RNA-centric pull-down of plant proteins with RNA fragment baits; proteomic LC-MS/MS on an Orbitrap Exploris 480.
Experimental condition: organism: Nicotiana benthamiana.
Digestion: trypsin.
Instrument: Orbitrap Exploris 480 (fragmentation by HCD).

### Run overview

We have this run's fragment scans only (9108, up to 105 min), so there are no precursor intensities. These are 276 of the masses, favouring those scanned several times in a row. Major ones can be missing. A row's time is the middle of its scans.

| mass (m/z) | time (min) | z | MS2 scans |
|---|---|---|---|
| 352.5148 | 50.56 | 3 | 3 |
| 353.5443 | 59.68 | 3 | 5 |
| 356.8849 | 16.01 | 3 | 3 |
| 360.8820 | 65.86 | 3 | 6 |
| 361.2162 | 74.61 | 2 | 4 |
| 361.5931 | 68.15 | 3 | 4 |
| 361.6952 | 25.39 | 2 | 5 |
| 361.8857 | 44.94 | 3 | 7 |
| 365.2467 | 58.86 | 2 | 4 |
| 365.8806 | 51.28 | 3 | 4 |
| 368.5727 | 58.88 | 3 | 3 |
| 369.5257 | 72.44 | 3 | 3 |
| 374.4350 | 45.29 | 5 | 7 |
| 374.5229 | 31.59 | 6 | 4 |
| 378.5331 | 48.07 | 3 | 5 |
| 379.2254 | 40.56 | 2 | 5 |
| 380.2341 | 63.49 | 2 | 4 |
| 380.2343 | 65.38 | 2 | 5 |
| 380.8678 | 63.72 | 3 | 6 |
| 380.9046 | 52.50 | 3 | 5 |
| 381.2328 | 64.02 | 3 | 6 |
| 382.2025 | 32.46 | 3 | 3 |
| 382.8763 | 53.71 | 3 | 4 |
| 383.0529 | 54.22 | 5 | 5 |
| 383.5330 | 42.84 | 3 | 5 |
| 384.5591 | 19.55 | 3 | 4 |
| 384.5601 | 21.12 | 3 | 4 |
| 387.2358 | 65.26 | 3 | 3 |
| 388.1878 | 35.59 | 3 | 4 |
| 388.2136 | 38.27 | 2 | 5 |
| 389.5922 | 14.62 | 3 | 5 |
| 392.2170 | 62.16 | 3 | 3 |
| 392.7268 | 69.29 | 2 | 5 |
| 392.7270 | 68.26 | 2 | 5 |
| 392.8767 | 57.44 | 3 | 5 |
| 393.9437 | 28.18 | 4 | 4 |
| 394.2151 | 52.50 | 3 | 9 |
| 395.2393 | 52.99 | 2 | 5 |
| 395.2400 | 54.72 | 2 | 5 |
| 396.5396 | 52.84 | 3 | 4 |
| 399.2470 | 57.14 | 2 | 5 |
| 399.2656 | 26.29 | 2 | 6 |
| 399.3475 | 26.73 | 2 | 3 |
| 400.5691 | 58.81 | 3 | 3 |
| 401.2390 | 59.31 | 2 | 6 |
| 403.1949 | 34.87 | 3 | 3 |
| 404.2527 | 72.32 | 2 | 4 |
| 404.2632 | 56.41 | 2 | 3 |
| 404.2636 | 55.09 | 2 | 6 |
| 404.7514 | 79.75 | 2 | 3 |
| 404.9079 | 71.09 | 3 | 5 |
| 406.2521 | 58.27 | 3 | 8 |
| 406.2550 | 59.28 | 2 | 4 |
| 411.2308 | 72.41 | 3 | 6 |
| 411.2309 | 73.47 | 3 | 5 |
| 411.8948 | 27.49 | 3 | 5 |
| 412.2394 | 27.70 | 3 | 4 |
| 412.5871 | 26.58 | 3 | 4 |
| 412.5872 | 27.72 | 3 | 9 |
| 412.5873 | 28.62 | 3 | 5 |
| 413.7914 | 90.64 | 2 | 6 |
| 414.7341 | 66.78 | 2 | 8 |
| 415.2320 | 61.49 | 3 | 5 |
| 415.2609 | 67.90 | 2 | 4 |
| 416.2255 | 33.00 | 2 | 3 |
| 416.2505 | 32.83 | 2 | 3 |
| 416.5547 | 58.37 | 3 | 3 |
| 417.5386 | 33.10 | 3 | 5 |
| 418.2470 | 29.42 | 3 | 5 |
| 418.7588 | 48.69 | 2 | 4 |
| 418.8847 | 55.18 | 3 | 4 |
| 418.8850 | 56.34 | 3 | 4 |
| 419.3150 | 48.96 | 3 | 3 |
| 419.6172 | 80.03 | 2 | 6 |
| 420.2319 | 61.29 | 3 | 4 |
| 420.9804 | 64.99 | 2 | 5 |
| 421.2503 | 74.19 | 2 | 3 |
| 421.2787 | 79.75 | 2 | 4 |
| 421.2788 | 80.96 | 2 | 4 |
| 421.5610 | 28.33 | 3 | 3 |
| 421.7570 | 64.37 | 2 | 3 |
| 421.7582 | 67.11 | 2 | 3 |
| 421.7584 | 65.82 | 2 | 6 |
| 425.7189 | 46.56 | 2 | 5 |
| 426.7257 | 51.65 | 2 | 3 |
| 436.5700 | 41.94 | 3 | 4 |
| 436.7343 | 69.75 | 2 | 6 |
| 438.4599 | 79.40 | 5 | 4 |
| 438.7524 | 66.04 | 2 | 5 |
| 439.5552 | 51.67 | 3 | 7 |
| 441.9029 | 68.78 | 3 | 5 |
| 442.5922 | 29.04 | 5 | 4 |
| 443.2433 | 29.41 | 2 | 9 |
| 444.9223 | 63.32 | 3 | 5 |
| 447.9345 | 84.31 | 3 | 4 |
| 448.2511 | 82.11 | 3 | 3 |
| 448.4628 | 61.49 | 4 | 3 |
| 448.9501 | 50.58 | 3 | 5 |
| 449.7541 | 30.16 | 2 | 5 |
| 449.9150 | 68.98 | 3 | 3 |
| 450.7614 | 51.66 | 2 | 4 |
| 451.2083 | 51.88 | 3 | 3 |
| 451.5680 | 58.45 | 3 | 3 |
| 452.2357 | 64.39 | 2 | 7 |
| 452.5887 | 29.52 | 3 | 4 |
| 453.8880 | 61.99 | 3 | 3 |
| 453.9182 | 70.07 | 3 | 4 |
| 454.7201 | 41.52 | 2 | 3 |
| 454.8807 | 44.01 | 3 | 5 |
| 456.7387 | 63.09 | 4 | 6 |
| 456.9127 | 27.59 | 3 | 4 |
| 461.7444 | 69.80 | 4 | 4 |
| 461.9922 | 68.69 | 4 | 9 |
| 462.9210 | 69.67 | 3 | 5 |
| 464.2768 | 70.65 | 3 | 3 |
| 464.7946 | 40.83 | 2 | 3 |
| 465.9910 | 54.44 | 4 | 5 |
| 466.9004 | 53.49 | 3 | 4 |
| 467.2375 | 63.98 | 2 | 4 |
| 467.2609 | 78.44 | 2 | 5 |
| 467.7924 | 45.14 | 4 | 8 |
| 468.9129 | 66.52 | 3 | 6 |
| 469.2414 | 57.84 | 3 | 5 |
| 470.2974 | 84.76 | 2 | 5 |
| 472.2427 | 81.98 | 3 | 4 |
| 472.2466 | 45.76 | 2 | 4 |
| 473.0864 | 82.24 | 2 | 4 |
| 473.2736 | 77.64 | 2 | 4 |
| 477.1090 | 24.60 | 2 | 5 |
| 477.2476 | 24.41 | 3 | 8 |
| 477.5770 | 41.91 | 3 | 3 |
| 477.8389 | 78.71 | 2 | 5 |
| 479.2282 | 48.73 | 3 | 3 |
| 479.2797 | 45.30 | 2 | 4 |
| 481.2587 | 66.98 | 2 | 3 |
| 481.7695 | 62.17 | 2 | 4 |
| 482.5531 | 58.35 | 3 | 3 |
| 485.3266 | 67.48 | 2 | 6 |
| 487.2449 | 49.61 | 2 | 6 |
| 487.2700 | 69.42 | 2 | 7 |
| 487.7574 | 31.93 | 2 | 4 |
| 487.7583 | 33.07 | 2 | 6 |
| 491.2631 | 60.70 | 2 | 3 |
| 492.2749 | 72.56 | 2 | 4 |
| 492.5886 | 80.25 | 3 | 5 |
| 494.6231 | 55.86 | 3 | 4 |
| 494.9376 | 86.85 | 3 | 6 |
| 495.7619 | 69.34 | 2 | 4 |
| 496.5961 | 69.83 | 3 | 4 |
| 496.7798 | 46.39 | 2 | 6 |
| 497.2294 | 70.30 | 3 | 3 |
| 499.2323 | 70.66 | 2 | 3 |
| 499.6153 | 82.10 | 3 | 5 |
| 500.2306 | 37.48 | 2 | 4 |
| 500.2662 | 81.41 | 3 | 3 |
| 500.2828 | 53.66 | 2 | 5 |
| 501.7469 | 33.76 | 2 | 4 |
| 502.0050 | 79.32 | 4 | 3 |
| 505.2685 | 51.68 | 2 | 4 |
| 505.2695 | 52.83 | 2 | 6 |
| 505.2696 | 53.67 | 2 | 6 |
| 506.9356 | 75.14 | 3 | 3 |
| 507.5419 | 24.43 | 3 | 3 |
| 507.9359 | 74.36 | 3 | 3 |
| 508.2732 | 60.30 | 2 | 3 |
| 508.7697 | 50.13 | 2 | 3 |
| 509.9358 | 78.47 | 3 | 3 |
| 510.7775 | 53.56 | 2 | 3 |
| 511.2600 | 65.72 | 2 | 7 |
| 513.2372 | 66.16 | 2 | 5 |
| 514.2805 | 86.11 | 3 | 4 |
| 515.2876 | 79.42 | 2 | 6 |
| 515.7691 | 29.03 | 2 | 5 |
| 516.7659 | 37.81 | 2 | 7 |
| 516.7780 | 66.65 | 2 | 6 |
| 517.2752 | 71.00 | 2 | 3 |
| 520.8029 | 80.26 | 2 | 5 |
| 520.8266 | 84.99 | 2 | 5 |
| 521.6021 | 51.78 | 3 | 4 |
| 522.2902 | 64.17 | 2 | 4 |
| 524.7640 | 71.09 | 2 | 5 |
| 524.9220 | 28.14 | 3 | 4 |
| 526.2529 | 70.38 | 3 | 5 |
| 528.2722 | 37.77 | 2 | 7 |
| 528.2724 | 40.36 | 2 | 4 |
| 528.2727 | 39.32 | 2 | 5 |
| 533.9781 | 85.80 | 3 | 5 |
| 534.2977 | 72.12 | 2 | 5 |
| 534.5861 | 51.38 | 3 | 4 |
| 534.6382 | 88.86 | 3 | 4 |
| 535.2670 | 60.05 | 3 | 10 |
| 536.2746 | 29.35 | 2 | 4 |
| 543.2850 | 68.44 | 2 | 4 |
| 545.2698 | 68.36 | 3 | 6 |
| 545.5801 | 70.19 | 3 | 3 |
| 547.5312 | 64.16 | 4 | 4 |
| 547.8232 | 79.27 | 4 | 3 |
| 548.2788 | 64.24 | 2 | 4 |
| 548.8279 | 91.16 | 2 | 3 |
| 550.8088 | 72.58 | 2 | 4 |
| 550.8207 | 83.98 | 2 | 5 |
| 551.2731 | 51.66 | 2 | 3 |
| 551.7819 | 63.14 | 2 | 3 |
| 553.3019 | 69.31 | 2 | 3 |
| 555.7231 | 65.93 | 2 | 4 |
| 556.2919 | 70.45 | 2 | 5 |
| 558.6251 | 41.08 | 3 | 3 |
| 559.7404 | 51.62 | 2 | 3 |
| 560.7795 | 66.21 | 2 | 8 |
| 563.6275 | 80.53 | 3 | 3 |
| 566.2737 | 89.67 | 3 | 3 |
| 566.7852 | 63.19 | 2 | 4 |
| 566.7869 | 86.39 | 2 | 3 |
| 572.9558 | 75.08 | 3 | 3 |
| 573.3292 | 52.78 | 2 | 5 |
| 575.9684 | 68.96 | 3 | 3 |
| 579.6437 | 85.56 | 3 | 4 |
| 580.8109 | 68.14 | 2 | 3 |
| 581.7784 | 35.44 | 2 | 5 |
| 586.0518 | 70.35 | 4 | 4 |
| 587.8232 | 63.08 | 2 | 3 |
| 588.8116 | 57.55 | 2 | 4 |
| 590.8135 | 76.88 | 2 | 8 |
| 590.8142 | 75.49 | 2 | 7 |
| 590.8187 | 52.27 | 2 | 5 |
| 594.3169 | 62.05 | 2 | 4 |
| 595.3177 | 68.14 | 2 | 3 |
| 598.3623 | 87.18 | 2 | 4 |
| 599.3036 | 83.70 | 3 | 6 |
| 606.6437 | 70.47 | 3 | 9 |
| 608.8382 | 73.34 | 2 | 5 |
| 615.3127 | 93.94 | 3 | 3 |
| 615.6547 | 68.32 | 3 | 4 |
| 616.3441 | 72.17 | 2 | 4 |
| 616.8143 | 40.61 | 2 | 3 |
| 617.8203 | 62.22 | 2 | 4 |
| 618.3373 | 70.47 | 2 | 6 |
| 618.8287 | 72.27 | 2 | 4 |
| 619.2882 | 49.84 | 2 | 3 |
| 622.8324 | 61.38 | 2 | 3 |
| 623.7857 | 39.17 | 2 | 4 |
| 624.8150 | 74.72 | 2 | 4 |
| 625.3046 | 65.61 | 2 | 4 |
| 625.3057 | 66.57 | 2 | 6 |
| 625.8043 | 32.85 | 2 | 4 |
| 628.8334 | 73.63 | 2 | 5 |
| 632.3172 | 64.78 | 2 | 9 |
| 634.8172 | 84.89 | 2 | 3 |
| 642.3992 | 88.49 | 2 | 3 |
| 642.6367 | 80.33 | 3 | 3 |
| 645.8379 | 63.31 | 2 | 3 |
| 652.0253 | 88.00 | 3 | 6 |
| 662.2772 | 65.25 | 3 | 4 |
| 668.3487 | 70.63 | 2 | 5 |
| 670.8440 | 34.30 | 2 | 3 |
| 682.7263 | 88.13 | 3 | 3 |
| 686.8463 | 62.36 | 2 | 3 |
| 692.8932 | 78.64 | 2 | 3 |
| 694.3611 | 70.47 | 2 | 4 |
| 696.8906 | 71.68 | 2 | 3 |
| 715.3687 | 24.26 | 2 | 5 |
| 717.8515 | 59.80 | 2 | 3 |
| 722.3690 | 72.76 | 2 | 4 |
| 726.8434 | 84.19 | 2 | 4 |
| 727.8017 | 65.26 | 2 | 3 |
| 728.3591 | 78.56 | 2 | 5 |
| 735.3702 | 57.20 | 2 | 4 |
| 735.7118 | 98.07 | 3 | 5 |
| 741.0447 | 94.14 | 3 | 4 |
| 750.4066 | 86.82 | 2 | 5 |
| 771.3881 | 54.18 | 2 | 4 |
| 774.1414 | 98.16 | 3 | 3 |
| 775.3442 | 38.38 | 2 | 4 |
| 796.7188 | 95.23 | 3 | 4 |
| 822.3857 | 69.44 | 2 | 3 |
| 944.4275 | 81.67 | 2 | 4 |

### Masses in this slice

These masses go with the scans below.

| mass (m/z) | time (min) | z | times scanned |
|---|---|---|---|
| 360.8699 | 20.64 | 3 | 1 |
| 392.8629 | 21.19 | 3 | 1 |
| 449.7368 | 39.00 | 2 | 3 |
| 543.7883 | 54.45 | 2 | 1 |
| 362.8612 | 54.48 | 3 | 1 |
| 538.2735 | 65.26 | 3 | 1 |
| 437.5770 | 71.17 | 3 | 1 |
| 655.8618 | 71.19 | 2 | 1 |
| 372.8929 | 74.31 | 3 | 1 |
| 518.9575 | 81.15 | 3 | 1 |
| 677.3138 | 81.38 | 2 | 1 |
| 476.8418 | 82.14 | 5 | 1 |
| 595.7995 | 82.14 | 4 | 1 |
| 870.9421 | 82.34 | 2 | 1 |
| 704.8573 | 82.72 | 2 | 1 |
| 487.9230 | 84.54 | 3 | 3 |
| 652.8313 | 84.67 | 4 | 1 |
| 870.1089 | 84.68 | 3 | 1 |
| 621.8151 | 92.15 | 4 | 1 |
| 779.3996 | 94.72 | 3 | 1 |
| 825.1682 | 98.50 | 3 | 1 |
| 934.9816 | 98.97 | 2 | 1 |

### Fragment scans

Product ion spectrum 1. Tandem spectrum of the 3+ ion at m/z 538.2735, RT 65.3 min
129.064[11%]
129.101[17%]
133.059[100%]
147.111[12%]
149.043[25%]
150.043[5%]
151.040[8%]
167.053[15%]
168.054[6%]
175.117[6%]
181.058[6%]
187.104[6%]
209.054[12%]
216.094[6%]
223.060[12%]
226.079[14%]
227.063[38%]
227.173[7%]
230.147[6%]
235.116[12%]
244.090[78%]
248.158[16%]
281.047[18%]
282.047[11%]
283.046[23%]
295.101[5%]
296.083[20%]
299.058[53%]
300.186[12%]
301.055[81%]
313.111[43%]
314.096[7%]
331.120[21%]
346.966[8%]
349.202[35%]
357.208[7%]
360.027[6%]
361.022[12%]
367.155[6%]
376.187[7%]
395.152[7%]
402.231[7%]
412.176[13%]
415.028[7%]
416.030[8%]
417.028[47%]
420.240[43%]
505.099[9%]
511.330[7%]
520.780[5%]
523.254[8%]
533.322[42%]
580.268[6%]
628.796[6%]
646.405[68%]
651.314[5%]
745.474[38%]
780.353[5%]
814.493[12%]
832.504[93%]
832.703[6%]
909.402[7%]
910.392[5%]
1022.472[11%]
Assignments: 175.117: y1 | 357.208: b3 | 376.187: y4 | 523.254: y5 | 580.268: y10++ | 628.796: y11++ | 651.314: y6 | 780.353: y7 | 909.402: y8 | 1022.472: y9
Candidate: KLDPHLEEQFGSGR 0.90
Likely also present: DQSVLLATTK, 2+, precursor 538.30. Ions: 147.111: y1 | 244.090: b2 | 248.158: y2 | 331.120: b3 | 349.202: y3 | 420.240: y4 | 533.322: y5 | 646.405: y6 | 745.474: y7 | 832.504: y8

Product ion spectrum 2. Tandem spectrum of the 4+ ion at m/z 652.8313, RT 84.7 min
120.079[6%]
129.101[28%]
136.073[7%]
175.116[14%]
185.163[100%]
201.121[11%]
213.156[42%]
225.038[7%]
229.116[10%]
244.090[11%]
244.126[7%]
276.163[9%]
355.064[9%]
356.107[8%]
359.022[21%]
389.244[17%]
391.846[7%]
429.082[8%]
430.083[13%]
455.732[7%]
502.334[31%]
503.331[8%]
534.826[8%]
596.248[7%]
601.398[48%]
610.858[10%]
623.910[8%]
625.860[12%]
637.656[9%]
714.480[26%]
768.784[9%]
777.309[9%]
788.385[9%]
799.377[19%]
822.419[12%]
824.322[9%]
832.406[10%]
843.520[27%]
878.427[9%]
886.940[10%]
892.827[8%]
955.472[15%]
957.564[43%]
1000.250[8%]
Assignments: 175.116: y1 | 185.163: a2 | 201.121: VE-CO internal | 213.156: b2 | 229.116: VE internal | 244.090: QD internal | 244.126: DK internal | 276.163: y2 | 389.244: y3 | 502.334: y4 | 534.826: y9-NH3++ | 601.398: y5 | 714.480: y6 | 799.377: y20+++ | 822.419: y14++ | 832.406: y21+++ | 843.520: y7 | 878.427: y15-NH3++ | 886.940: y15++ | 955.472: y16++ | 957.564: y8
Candidate: IVEEDLHEAQDEDKNEIVIITR 0.99

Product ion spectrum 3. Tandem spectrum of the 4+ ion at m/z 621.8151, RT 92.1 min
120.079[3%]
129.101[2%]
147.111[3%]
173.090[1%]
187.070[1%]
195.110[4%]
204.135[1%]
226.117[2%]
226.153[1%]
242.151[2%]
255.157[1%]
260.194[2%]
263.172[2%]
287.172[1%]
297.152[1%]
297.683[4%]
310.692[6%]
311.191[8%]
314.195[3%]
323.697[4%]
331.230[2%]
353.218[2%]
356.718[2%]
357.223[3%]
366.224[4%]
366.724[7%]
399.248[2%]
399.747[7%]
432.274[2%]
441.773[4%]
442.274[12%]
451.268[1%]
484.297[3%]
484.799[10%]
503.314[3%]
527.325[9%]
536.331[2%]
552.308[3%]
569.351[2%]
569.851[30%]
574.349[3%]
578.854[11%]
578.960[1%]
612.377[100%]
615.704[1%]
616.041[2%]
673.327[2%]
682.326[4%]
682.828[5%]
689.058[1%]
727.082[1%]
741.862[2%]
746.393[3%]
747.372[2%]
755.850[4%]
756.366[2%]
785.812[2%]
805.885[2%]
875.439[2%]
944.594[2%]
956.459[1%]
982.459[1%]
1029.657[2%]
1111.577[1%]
Assignments: 120.079: imm. F | 129.101: y1-H2O | 147.111: y1 | 260.194: y2 | 331.230: y3 | 432.274: y4 | 451.268: b4 | 503.314: y5 | 552.308: b5 | 574.349: y6 | 673.327: b12-H2O++ | 682.326: b12++ | 682.828: b12++ 13C | 746.393: y8 | 755.850: b13++ | 875.439: y9 | 982.459: b18-H2O++ | 1111.577: b10
Candidate: LSLHTPVSFEHDFVEGDAATALK 0.90

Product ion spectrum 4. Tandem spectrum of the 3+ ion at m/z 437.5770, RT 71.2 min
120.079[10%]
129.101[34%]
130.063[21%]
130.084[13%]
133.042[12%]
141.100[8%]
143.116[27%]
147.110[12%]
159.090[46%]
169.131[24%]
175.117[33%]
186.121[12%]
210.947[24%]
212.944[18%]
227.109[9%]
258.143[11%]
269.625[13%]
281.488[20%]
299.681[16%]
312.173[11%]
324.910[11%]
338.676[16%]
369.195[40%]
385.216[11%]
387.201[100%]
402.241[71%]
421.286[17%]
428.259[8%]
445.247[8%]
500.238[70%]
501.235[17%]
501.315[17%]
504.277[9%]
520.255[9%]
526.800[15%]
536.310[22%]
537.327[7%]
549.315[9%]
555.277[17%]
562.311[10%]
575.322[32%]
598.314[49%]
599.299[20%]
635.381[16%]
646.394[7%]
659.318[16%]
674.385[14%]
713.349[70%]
Assignments: 175.117: y1 | 299.681: y6++ | 385.216: b3 | 402.241: y4 | 500.238: b4 | 501.315: y5 | 599.299: b5 | 713.349: b6
Candidate: RLDDVNPVGLGR 0.99

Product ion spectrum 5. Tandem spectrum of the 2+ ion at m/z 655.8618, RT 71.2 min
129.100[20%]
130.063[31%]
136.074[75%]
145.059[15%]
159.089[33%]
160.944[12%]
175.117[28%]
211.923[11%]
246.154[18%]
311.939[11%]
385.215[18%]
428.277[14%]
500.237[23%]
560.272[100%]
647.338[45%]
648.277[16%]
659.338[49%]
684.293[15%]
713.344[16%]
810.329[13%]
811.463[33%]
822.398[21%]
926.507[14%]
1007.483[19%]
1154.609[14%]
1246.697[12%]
The same neutral mass as scan 4, in a different charge state and at about the same time. Recurring here: that scan's b3, b4, b6 and y1.
Assignments: 175.117: y1 | 385.215: b3 | 500.237: b4 | 647.338: prec-NH3++ | 713.344: b6 | 811.463: y8 | 926.507: y9 | 1154.609: y11
Candidate: RLDDVNPVGLGR 0.90

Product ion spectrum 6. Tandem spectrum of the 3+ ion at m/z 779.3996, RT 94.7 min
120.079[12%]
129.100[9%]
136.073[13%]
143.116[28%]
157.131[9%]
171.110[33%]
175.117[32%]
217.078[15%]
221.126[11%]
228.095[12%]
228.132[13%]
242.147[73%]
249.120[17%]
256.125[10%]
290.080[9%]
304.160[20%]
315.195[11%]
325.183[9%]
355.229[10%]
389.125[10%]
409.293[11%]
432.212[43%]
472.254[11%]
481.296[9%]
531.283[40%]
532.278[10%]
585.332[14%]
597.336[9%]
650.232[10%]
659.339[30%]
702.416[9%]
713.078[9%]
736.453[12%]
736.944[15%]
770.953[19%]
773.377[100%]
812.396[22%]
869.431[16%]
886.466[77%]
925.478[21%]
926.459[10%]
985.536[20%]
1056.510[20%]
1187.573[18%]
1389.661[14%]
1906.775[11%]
Assignments: 120.079: imm. F | 143.116: a2 | 171.110: b2 | 175.117: y1 | 221.126: TF-CO internal | 228.132: LN internal | 242.147: b3 | 249.120: TF internal | 304.160: y2 | 355.229: b4 | 432.212: y3 | 531.283: y4 | 585.332: b6-H2O | 659.339: y5 | 702.416: b7 | 773.377: y6 | 869.431: y7-NH3 | 886.466: y7 | 985.536: y8 | 1187.573: y10 | 1389.661: y12
Candidate: GLAITFVSSASDSDVLNQVQER 0.99

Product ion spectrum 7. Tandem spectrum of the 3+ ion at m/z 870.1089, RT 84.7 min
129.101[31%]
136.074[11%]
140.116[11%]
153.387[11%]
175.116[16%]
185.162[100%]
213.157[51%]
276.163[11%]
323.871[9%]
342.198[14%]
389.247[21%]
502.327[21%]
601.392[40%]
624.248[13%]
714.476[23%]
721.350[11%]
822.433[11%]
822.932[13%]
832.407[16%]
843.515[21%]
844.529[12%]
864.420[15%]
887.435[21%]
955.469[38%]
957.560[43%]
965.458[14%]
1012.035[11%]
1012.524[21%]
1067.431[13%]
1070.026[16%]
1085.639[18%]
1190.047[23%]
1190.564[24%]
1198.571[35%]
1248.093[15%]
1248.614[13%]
Same neutral mass as scan 2, in a different charge state and at about the same time. Shared peaks include scan 2's y4, y5, y6, y7, y8, y14++, y16++ and y21+++.
Assignments: 175.116: y1 | 185.162: a2 | 213.157: b2 | 276.163: y2 | 342.198: b3 | 389.247: y3 | 502.327: y4 | 601.392: y5 | 714.476: y6 | 822.433: y14++ | 822.932: y14++ 13C | 832.407: y21+++ | 843.515: y7 | 864.420: prec-NH3+++ | 955.469: y16++ | 957.560: y8 | 965.458: b8 | 1085.639: y9 | 1190.047: y20-NH3++ | 1198.571: y20++ | 1248.093: y21++
Candidate: IVEEDLHEAQDEDKNEIVIITR 0.99

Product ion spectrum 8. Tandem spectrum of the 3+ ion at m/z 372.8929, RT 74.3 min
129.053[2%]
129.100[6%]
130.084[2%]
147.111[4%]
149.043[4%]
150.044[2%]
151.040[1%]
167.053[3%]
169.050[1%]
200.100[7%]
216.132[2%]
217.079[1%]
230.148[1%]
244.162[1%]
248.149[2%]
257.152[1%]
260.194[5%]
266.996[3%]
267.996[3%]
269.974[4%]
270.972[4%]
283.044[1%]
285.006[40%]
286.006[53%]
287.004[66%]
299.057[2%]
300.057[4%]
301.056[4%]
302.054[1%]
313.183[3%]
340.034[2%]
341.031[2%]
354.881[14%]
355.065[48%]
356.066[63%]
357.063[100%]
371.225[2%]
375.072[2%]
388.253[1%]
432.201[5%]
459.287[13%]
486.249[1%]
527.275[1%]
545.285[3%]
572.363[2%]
Assignments: 129.100: y1-H2O | 130.084: y1-NH3 | 147.111: y1 | 216.132: b2 | 230.148: y4++ | 260.194: y2 | 371.225: y3-NH3 | 388.253: y3 | 432.201: b4 | 459.287: y4 | 527.275: b5-H2O | 545.285: b5
Candidate: SKTDLLAQLK 0.90

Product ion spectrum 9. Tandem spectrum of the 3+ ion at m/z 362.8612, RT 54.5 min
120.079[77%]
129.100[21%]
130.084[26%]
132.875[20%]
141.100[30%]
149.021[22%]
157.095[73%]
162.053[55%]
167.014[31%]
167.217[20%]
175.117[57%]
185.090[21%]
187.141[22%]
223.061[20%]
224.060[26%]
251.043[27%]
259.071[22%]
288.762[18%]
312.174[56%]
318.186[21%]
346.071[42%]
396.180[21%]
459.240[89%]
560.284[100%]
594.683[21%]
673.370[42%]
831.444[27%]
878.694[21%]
Assignments: 120.079: imm. F | 157.095: a2 | 175.117: y1 | 185.090: b2 | 312.174: y2 | 396.180: b5-H2O | 459.240: y3 | 560.284: y4 | 673.370: y5 | 831.444: y7
Candidate: SPAGTLTFHR 0.99

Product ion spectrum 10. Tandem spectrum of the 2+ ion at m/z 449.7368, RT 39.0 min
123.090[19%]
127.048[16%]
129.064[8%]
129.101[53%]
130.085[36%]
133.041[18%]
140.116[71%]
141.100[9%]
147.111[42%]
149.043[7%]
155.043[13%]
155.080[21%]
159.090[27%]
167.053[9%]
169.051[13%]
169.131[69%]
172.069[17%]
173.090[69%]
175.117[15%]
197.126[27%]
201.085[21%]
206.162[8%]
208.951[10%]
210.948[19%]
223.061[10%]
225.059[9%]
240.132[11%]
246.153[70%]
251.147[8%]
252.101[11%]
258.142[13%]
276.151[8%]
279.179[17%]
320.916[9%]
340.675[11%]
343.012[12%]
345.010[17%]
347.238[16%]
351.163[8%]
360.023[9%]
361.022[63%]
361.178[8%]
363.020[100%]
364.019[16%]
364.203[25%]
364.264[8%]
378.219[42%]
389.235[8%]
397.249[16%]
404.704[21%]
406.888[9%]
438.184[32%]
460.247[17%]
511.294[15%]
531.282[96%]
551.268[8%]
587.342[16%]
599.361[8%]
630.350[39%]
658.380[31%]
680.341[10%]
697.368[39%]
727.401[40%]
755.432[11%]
Assignments: 155.043: b2-NH3 | 172.069: b2 | 175.117: y1 | 246.153: y2 | 351.163: b4-NH3 | 361.178: y3 | 364.203: y7++ | 460.247: y4 | 531.282: y5 | 630.350: y6 | 727.401: y7
Candidate: GNPVAVDAR 0.90

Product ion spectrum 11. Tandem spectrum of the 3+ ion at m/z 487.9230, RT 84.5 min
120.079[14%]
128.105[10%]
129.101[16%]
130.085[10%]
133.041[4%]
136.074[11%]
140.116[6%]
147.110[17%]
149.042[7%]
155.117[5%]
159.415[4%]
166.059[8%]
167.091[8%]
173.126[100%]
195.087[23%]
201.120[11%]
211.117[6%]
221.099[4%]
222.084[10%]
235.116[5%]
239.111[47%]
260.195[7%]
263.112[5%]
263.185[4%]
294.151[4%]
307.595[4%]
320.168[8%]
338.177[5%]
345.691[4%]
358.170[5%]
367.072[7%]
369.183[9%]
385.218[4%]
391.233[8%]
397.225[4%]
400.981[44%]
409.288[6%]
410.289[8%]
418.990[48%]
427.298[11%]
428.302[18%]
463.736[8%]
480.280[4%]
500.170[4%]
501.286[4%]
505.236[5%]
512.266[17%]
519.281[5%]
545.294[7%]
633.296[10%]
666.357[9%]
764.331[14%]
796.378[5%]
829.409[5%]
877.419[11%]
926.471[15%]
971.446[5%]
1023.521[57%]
Assignments: 120.079: imm. F | 129.101: y1-H2O | 130.085: y1-NH3 | 136.074: imm. Y | 147.110: y1 | 173.126: a2 | 201.120: b2 | 211.117: TH-CO internal | 221.099: TH-H2O internal | 235.116: HP internal | 239.111: TH internal | 260.195: y2 | 320.168: VTH-H2O internal | 338.177: VTH internal | 358.170: PPY internal | 391.233: y3 | 463.736: y7++ | 505.236: PPYF internal | 512.266: y8++ | 519.281: y4 | 633.296: PPYFQ internal | 666.357: y5 | 764.331: PPYFQM internal | 796.378: b7 | 829.409: y6 | 926.471: y7 | 1023.521: y8
Candidate: TVTHPPYFQMIK 0.99

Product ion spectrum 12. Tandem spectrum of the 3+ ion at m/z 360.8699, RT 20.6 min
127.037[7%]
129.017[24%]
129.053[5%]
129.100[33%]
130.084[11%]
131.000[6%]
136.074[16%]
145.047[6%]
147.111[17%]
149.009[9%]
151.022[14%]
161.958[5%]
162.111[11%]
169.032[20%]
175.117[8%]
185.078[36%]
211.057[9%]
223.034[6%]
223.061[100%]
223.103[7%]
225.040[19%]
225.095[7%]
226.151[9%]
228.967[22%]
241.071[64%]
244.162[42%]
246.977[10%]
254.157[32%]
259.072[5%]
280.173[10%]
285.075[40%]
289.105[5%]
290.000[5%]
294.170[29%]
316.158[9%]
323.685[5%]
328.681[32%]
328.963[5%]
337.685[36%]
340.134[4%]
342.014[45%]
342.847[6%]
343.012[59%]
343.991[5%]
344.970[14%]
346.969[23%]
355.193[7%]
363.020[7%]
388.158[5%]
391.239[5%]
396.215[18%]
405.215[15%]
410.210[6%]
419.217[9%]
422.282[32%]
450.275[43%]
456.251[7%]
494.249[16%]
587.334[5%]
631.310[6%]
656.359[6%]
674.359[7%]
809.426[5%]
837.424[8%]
Assignments: 129.100: y1-H2O | 130.084: y1-NH3 | 136.074: imm. Y | 147.111: y1 | 226.151: y2-H2O | 244.162: y2 | 254.157: b2 | 294.170: b5++ | 316.158: y5++ | 328.681: b6-H2O++ | 337.685: b6++ | 355.193: prec-NH3+++ | 388.158: HSY internal | 405.215: y7-H2O++ | 410.210: b7-H2O++ | 419.217: b7++ | 422.282: a4 | 450.275: b4 | 494.249: y4 | 587.334: b5 | 631.310: y5 | 656.359: b6-H2O | 674.359: b6 | 809.426: y7-H2O | 837.424: b7
Candidate: RPPVHSYPK 0.99

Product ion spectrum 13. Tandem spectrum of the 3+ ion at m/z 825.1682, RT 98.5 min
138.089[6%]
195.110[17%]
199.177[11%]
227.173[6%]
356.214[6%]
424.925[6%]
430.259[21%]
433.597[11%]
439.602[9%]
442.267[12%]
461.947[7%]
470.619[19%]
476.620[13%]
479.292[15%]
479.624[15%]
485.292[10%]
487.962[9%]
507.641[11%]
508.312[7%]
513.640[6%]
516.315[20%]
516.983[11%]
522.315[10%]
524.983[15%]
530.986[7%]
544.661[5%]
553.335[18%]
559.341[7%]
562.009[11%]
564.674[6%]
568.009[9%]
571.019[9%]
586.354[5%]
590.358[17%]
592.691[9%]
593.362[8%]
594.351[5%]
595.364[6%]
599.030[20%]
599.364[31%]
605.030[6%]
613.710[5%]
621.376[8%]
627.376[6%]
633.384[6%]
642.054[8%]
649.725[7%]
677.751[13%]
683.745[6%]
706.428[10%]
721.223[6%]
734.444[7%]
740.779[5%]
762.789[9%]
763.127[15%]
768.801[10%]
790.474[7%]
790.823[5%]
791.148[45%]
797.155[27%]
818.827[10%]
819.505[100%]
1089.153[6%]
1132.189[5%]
Assignments: no ion series assigned
Candidate: no confident match

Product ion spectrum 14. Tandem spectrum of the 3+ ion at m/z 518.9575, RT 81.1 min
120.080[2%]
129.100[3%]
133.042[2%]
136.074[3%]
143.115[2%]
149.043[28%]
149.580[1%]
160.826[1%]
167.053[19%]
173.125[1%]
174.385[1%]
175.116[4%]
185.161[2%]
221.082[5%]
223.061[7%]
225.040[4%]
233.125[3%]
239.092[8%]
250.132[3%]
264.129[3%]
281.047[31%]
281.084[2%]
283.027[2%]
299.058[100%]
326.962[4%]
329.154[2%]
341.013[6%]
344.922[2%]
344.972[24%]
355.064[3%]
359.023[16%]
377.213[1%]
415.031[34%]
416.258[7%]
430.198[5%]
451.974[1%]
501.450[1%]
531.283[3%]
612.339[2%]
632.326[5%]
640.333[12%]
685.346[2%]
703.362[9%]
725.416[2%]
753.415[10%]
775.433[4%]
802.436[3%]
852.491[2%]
Assignments: 175.116: y1 | 264.129: b5++ | 329.154: b3 | 377.213: b7++ | 416.258: y4 | 430.198: b4 | 531.283: y5 | 612.339: a6 | 632.326: y6 | 640.333: b6 | 685.346: y7-H2O | 703.362: y7 | 753.415: b7 | 802.436: y8 | 852.491: b8
Candidate: RGDTPILVATDVAAR 0.99

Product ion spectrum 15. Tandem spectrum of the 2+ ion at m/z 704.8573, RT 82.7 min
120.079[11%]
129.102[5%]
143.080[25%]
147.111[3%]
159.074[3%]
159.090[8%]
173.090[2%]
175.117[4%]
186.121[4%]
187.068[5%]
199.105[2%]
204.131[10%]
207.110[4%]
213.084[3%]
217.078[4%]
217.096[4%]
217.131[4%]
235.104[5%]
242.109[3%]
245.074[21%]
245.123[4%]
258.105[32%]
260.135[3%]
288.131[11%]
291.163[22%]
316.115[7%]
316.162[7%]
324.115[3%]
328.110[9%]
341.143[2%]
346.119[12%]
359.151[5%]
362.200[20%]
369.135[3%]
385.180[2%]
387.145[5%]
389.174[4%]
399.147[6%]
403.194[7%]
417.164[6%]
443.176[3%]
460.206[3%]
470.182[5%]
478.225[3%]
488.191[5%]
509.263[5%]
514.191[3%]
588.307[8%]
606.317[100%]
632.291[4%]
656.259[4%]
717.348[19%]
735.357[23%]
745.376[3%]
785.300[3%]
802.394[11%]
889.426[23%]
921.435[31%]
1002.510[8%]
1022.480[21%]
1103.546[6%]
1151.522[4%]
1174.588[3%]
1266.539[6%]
Assignments: 120.079: imm. F | 175.117: y1 | 207.110: a2 | 217.096: b2-H2O | 235.104: b2 | 288.131: b3-H2O | 389.174: b4-H2O | 632.291: y5 | 745.376: y6 | 802.394: y7 | 889.426: y8 | 1002.510: y9 | 1103.546: y10 | 1174.588: y11
Candidate: FSATLSGLQEAER 0.99

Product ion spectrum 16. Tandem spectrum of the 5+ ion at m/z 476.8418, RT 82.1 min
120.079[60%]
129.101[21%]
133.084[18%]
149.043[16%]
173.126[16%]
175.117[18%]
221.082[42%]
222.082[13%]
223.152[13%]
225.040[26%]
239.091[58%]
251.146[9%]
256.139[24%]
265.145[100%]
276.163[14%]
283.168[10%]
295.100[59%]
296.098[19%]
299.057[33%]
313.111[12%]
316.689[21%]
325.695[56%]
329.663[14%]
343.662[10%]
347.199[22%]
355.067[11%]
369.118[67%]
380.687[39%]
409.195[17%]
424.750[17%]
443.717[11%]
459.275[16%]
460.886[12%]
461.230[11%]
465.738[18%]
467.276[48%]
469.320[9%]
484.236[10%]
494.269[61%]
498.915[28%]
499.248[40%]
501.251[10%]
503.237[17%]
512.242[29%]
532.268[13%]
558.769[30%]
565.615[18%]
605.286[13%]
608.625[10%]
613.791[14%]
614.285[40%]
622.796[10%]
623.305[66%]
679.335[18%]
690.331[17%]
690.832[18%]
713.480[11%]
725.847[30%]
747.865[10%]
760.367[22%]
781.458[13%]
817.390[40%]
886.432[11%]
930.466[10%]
Assignments: 120.079: imm. F | 175.117: y1 | 223.152: HI-CO internal | 251.146: HI internal | 276.163: y2 | 343.662: b6++ | 347.199: y3 | 380.687: y6++ | 409.195: y7++ | 443.717: b8++ | 465.738: y8++ | 484.236: b13+++ | 494.269: y4 | 498.915: y13+++ | 499.248: y13+++ 13C | 501.251: y9++ | 503.237: b9-H2O++ | 512.242: b9++ | 558.769: y10++ | 565.615: y15+++ | 608.625: y16+++ | 613.791: y11-H2O++ | 614.285: y11-NH3++ | 622.796: y11++ | 623.305: y5 | 679.335: y12++ | 690.331: b12++ | 690.832: b12++ 13C | 725.847: b13++ | 747.865: y13++ | 760.367: y6 | 817.390: y7 | 886.432: b8 | 930.466: y8
Candidate: HKGSFETVHIQDALGHEFATR 0.99

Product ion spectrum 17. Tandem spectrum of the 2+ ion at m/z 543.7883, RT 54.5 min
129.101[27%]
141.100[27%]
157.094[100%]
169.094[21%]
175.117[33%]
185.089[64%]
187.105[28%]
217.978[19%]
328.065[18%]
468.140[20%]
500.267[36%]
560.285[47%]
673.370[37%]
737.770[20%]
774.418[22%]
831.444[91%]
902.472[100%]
The same neutral mass as scan 9, in a different charge state and at about the same time. Shared peaks include that scan's b2, y1, y4, y5 and y7.
Assignments: 141.100: PA-CO internal | 157.094: a2 | 169.094: PA internal | 175.117: y1 | 185.089: b2 | 500.267: y9++ | 560.285: y4 | 673.370: y5 | 774.418: y6 | 831.444: y7 | 902.472: y8
Candidate: SPAGTLTFHR 0.99

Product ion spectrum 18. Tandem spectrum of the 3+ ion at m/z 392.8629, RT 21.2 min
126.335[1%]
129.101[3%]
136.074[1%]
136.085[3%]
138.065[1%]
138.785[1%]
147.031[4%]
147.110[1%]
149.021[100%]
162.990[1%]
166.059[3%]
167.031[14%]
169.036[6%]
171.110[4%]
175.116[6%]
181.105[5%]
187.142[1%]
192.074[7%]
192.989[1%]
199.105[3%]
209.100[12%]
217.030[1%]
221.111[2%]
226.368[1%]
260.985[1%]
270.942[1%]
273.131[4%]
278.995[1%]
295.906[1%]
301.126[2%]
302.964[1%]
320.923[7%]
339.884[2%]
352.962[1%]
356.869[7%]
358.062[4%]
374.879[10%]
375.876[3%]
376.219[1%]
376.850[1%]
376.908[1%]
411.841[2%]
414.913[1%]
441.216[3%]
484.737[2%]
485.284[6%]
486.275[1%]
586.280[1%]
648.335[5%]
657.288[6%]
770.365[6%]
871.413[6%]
Assignments: 175.116: y1 | 181.105: a2 | 209.100: b2 | 221.111: y3++ | 441.216: y3 | 484.737: y8++ | 657.288: y5 | 770.365: y6 | 871.413: y7
Candidate: AHPTLSEHER 0.60 / AHPTVTEHER 0.40

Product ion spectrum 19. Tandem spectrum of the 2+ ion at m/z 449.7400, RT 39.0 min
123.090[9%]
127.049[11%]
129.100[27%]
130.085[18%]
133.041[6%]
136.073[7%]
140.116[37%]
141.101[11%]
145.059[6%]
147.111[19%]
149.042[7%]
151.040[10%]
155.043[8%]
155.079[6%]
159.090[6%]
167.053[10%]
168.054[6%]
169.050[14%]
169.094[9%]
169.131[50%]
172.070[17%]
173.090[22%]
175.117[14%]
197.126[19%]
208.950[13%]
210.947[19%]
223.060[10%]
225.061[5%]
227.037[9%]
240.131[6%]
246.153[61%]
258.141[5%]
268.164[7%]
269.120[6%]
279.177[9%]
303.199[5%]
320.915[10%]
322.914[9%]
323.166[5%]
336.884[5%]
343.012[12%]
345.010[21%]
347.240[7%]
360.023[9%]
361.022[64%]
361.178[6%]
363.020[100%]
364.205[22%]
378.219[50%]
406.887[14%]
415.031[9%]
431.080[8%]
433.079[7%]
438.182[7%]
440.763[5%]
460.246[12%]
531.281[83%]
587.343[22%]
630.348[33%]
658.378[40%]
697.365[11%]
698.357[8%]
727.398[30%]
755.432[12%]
The same precursor as scan 10 and at about the same time. The peaks in common include that scan's y1, y2, y3, y4, y5, y6, y7 and y7++.
Assignments: 155.043: b2-NH3 | 172.070: b2 | 175.117: y1 | 246.153: y2 | 268.164: PVA internal | 269.120: b3 | 361.178: y3 | 364.205: y7++ | 460.246: y4 | 531.281: y5 | 630.348: y6 | 727.398: y7
Candidate: GNPVAVDAR 0.99

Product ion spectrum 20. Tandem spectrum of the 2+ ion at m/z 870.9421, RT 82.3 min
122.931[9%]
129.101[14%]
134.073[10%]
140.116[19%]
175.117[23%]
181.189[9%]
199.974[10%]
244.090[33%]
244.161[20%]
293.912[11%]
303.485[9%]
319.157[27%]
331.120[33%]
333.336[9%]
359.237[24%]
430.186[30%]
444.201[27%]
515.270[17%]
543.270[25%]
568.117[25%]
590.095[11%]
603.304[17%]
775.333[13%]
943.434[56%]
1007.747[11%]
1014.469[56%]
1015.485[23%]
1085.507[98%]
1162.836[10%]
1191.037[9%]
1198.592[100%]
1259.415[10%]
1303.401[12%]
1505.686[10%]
Assignments: 175.117: y1 | 244.090: DQ internal | 331.120: SDQ internal | 359.237: y3 | 430.186: b4 | 444.201: SDQI internal | 543.270: b5 | 603.304: y5 | 943.434: y9 | 1014.469: y10 | 1085.507: y11 | 1198.592: y12
Candidate: VSDQIIAAAPGDEDAIR 0.70 / VSDQILAAAPGDEDAIR 0.30

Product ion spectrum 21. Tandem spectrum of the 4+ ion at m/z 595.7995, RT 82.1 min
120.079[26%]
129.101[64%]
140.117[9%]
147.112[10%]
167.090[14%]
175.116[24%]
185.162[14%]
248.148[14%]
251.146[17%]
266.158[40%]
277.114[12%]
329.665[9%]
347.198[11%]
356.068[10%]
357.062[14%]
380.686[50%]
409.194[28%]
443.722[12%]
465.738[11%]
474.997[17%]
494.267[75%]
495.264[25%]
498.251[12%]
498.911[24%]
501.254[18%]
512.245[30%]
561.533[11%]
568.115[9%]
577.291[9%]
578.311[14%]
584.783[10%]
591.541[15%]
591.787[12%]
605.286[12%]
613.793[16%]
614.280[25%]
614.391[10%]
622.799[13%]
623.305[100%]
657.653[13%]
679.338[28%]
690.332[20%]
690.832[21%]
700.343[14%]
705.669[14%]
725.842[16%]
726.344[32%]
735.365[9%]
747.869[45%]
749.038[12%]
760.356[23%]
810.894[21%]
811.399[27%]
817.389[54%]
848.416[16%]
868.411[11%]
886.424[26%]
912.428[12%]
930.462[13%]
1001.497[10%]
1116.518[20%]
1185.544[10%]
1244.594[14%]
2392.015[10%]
The same neutral mass as scan 16, at another charge and at about the same time. Shared peaks include scan 16's y7++, y8, y8++, y9++, y11++, y12++, y13++ and y13+++.
Assignments: 120.079: imm. F | 175.116: y1 | 248.148: b2-H2O | 251.146: HI internal | 266.158: b2 | 277.114: FE internal | 347.198: y3 | 380.686: y6++ | 409.194: y7++ | 443.722: b8++ | 465.738: y8++ | 494.267: y4 | 498.911: y13+++ | 501.254: y9++ | 512.245: b9++ | 591.541: prec-NH3++++ | 591.787: prec-NH3++++ 13C | 605.286: y5-H2O | 613.793: y11-H2O++ | 614.280: y11-NH3++ | 622.799: y11++ | 623.305: y5 | 657.653: y17+++ | 679.338: y12++ | 690.332: b12++ | 690.832: b12++ 13C | 705.669: y19+++ | 725.842: b13++ | 747.869: y13++ | 760.356: y6 | 810.894: b15++ | 811.399: b15++ 13C | 817.389: y7 | 868.411: b8-H2O | 886.424: b8 | 912.428: y16++ | 930.462: y8 | 1001.497: y9 | 1116.518: y10 | 1244.594: y11
Candidate: HKGSFETVHIQDALGHEFATR 0.98

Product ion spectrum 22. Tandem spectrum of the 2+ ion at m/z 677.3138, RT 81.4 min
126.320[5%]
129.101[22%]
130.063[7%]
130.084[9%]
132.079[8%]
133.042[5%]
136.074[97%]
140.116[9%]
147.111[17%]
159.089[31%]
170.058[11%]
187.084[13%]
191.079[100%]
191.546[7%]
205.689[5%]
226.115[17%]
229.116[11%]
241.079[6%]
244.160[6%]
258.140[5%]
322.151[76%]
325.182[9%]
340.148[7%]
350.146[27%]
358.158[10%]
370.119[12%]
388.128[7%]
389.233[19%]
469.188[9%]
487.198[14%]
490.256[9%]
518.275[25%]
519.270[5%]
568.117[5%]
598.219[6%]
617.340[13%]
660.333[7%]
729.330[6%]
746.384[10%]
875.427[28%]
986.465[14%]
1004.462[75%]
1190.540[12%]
Assignments: 129.101: y1-H2O | 130.084: y1-NH3 | 136.074: imm. Y | 147.111: y1 | 159.089: imm. W | 229.116: EV internal | 258.140: y2-H2O | 322.151: a2 | 340.148: EEV-H2O internal | 350.146: b2 | 358.158: EEV internal | 370.119: EEE-H2O internal | 388.128: EEE internal | 389.233: y3 | 487.198: EEEV internal | 518.275: y4 | 617.340: y5 | 746.384: y6 | 875.427: y7 | 986.465: y8-H2O | 1004.462: y8 | 1190.540: y9
Candidate: YWEEEVELEK 0.99

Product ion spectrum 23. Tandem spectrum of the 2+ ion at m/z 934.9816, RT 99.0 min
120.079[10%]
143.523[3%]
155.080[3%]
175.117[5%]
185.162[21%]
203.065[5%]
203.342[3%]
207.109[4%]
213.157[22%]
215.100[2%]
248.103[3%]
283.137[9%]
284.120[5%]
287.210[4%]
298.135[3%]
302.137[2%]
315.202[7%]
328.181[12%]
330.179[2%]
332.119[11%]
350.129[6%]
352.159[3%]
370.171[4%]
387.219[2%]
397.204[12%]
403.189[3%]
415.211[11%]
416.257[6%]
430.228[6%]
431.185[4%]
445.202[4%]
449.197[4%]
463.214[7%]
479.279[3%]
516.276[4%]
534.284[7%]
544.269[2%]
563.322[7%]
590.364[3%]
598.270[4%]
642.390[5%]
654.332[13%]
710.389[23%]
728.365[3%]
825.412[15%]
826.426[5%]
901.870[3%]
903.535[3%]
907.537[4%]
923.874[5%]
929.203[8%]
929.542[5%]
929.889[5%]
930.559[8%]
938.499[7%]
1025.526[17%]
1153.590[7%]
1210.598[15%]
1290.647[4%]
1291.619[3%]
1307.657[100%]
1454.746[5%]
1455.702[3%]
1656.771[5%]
Assignments: 120.079: imm. F | 155.080: PG internal | 175.117: y1 | 185.162: a2 | 203.065: DS internal | 213.157: b2 | 215.100: VD internal | 283.137: PGQ internal | 328.181: b3 | 332.119: DSF-H2O internal | 350.129: DSF internal | 352.159: FFG internal | 387.219: a4 | 397.204: b4-H2O | 415.211: b4 | 416.257: y4 | 449.197: VDSF internal | 463.214: SIDF internal | 544.269: b5-H2O | 563.322: y5 | 654.332: y12++ | 710.389: y6 | 825.412: y7 | 938.499: y8 | 1025.526: y9 | 1153.590: y10 | 1210.598: y11 | 1290.647: y12-NH3 | 1307.657: y12 | 1454.746: y13 | 1656.771: y15
Candidate: IVDSFPGQSIDFFGALR 0.99

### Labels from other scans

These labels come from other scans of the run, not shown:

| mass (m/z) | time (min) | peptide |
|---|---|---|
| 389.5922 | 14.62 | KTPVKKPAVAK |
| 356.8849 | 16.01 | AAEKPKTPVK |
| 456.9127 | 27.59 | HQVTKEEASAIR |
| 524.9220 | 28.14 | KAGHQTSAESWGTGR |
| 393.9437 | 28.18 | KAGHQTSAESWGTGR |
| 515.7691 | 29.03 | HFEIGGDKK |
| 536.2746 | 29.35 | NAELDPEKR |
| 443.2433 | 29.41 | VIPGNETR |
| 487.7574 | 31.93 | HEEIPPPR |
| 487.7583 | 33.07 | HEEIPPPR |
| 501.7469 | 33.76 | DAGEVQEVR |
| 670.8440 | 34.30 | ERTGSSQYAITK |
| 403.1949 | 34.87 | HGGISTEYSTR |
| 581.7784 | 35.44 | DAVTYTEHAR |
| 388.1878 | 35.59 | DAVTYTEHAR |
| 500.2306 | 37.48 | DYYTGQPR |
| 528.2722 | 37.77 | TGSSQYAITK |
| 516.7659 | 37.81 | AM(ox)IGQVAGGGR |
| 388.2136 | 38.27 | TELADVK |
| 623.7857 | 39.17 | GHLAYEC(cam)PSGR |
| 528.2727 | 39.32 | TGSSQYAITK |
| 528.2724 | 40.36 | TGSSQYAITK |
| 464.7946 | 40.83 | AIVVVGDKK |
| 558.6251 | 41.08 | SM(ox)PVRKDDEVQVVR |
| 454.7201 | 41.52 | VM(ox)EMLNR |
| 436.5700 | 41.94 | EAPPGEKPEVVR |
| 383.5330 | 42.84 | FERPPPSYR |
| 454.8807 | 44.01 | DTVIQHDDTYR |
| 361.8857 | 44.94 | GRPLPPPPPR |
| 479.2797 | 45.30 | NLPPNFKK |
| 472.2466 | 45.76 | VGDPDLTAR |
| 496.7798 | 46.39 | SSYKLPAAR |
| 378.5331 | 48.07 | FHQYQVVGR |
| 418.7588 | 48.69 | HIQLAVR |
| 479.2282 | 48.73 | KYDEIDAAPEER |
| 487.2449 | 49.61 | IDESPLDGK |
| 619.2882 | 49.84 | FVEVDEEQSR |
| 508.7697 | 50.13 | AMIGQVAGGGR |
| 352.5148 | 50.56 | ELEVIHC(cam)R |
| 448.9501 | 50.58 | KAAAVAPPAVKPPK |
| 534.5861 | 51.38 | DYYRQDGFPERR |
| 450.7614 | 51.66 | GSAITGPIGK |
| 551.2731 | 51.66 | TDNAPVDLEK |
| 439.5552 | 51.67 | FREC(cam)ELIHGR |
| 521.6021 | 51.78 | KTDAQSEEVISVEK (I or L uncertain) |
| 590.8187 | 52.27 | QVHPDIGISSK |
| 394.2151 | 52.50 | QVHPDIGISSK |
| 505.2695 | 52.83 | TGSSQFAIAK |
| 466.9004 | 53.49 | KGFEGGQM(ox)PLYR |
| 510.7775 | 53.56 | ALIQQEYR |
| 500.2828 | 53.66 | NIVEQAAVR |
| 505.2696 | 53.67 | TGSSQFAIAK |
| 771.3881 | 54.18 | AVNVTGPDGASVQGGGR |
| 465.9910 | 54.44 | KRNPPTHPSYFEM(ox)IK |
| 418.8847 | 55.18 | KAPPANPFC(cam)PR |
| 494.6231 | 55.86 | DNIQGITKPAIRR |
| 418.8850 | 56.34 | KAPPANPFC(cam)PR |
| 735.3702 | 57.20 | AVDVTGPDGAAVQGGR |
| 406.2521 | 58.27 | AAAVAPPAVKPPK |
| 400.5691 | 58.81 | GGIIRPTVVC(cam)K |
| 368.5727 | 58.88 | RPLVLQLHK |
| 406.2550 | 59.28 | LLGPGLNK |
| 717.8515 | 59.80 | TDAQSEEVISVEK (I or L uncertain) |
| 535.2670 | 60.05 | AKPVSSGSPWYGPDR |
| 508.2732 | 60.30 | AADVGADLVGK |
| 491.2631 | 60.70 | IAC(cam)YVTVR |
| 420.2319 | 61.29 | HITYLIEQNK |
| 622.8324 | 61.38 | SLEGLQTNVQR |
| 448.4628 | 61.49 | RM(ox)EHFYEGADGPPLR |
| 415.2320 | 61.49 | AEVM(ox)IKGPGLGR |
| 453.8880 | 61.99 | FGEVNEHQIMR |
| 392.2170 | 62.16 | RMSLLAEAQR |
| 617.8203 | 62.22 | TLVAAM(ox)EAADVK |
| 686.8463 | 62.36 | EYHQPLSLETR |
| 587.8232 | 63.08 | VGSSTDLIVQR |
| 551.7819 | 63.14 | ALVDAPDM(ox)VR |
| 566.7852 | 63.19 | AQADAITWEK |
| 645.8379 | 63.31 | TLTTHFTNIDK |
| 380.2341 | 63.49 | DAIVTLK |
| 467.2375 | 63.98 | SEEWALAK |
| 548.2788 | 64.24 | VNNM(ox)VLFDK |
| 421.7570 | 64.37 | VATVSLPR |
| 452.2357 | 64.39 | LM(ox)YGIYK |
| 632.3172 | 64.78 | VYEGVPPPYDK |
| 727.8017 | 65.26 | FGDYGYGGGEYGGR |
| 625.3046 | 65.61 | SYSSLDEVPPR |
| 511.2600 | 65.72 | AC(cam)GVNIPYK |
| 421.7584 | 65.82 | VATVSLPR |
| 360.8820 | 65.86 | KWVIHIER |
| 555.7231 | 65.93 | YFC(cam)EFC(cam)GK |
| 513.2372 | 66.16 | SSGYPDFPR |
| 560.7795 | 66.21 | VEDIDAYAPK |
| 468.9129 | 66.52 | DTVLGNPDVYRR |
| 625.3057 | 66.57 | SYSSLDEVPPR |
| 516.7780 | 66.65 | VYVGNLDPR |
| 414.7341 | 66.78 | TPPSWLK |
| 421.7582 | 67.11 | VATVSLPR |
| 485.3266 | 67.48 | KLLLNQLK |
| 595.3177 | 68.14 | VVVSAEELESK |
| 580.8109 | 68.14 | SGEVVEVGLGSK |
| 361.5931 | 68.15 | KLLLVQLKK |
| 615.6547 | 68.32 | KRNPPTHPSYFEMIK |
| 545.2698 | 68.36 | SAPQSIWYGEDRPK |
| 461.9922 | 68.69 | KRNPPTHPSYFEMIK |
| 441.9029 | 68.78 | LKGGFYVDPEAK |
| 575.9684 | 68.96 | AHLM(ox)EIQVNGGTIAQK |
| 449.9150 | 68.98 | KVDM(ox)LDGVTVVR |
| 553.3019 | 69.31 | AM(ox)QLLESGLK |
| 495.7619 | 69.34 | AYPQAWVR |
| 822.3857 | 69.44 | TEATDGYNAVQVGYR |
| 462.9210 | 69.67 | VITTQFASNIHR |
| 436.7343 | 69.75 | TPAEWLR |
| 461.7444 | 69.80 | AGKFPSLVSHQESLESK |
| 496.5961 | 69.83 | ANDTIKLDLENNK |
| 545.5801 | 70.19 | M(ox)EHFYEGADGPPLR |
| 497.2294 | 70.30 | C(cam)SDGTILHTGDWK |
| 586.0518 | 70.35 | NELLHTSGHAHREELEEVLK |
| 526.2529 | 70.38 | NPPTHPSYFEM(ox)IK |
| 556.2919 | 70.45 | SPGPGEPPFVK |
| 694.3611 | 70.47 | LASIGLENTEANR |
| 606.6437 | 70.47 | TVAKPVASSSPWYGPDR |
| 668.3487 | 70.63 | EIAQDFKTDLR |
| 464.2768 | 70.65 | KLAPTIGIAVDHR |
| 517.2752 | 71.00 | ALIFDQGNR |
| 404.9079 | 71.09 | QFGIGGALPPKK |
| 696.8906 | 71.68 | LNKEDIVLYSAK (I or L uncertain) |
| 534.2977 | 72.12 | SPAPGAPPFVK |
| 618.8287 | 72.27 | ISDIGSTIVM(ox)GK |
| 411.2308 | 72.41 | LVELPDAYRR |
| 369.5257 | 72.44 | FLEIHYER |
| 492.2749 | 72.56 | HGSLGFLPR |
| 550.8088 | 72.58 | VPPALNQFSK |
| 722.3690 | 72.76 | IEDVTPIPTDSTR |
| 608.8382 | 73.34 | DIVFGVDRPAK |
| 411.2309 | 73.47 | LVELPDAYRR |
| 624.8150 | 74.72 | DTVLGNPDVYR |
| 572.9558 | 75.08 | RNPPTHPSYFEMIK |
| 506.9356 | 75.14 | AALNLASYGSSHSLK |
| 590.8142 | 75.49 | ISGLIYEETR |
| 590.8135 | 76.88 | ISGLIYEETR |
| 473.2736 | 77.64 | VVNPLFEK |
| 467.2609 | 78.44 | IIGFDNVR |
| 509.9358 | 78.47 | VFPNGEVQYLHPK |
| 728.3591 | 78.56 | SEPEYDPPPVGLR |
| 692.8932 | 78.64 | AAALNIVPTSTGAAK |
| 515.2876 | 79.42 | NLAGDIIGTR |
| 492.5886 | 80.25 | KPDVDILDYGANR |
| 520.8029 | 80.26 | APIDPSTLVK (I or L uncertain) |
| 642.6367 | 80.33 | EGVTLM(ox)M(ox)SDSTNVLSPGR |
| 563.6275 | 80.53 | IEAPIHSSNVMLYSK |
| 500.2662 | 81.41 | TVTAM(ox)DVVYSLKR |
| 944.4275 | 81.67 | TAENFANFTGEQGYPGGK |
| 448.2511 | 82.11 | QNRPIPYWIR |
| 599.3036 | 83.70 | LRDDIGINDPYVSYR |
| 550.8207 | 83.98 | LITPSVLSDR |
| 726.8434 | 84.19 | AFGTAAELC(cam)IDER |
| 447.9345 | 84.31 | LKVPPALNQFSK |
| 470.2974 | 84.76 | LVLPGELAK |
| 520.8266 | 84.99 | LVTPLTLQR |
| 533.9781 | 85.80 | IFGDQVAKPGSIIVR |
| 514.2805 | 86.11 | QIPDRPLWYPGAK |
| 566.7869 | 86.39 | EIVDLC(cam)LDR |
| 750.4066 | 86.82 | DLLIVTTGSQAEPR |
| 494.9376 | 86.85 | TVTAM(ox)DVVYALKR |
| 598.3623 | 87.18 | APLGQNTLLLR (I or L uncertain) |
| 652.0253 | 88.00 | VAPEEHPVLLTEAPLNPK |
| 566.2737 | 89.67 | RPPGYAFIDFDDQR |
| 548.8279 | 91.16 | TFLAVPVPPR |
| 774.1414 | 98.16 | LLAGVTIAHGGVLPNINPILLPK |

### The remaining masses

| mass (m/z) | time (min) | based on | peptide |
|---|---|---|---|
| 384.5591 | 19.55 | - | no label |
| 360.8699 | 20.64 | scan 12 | RPPVHSYPK |
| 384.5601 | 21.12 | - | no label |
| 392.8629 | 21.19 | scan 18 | AHPTLSEHER (uncertain) |
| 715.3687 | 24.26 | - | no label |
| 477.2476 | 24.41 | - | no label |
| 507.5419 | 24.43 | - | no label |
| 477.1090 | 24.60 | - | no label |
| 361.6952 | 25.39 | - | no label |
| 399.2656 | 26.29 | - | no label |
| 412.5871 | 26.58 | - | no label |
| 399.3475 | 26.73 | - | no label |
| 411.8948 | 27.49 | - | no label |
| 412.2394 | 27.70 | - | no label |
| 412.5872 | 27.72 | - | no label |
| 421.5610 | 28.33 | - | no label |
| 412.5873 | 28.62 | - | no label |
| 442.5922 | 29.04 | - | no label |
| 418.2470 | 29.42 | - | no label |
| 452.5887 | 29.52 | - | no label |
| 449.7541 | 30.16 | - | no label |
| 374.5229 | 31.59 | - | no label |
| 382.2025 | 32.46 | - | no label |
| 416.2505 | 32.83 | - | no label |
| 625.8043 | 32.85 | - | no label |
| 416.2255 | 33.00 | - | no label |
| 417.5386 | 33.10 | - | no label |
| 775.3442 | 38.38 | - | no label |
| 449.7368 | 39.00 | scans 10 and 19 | GNPVAVDAR |
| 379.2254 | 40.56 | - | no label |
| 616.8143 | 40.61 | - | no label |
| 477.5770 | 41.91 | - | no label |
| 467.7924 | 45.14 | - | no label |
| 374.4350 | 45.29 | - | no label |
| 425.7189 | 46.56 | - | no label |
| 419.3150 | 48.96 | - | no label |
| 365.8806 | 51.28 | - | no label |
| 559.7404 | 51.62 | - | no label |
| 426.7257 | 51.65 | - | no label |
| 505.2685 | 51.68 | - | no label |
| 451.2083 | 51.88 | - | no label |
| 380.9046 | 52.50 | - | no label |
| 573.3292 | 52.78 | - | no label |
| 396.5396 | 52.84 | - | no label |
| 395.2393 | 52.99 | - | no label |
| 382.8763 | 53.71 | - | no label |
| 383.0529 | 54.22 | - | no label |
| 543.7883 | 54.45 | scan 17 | SPAGTLTFHR |
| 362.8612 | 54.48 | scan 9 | SPAGTLTFHR |
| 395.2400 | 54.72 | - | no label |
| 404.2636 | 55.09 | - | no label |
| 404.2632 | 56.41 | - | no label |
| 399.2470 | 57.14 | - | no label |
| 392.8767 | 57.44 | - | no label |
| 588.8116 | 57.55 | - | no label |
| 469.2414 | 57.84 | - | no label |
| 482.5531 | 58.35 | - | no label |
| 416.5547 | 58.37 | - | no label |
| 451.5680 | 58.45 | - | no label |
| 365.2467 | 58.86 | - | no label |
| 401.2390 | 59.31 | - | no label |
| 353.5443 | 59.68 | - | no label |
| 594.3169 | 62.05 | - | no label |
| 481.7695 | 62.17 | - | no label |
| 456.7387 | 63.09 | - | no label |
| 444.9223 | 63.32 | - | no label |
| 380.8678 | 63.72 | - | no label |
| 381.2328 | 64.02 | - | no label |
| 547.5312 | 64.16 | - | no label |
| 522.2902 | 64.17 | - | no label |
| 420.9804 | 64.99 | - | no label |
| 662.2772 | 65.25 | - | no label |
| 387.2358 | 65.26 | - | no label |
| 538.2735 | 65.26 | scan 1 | KLDPHLEEQFGSGR |
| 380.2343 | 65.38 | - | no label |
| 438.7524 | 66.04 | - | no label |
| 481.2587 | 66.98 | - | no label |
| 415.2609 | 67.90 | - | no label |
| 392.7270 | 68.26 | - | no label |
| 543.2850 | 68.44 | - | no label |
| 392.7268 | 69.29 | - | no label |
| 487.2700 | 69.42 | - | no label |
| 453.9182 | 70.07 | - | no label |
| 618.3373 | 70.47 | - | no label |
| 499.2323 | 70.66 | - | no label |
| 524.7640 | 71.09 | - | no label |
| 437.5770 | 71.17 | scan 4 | RLDDVNPVGLGR |
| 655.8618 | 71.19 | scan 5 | RLDDVNPVGLGR |
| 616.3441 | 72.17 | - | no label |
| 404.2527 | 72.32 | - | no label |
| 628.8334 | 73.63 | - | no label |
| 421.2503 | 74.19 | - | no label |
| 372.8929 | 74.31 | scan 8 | SKTDLLAQLK |
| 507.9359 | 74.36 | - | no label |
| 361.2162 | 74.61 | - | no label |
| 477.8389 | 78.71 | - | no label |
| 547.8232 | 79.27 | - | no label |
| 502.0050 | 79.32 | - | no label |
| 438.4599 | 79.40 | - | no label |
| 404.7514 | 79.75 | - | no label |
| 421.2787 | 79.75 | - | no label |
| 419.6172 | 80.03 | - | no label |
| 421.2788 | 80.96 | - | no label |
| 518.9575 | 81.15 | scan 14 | RGDTPILVATDVAAR |
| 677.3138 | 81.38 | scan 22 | YWEEEVELEK |
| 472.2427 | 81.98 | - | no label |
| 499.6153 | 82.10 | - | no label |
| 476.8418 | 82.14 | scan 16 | HKGSFETVHIQDALGHEFATR |
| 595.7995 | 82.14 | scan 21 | HKGSFETVHIQDALGHEFATR |
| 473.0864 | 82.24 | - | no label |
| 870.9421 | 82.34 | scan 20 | VSDQIIAAAPGDEDAIR (I or L uncertain) |
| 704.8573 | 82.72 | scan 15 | FSATLSGLQEAER |
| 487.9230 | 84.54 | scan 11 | TVTHPPYFQMIK |
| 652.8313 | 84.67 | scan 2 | IVEEDLHEAQDEDKNEIVIITR |
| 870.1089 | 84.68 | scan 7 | IVEEDLHEAQDEDKNEIVIITR |
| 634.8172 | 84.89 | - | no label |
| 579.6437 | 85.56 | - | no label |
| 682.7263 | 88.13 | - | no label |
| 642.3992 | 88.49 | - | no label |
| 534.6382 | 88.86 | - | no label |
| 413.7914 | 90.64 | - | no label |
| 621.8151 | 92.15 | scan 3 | LSLHTPVSFEHDFVEGDAATALK |
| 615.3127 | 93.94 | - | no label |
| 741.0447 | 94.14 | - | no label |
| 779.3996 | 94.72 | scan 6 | GLAITFVSSASDSDVLNQVQER |
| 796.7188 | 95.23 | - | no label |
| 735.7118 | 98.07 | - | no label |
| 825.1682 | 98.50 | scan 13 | no label |
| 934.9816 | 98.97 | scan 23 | IVDSFPGQSIDFFGALR |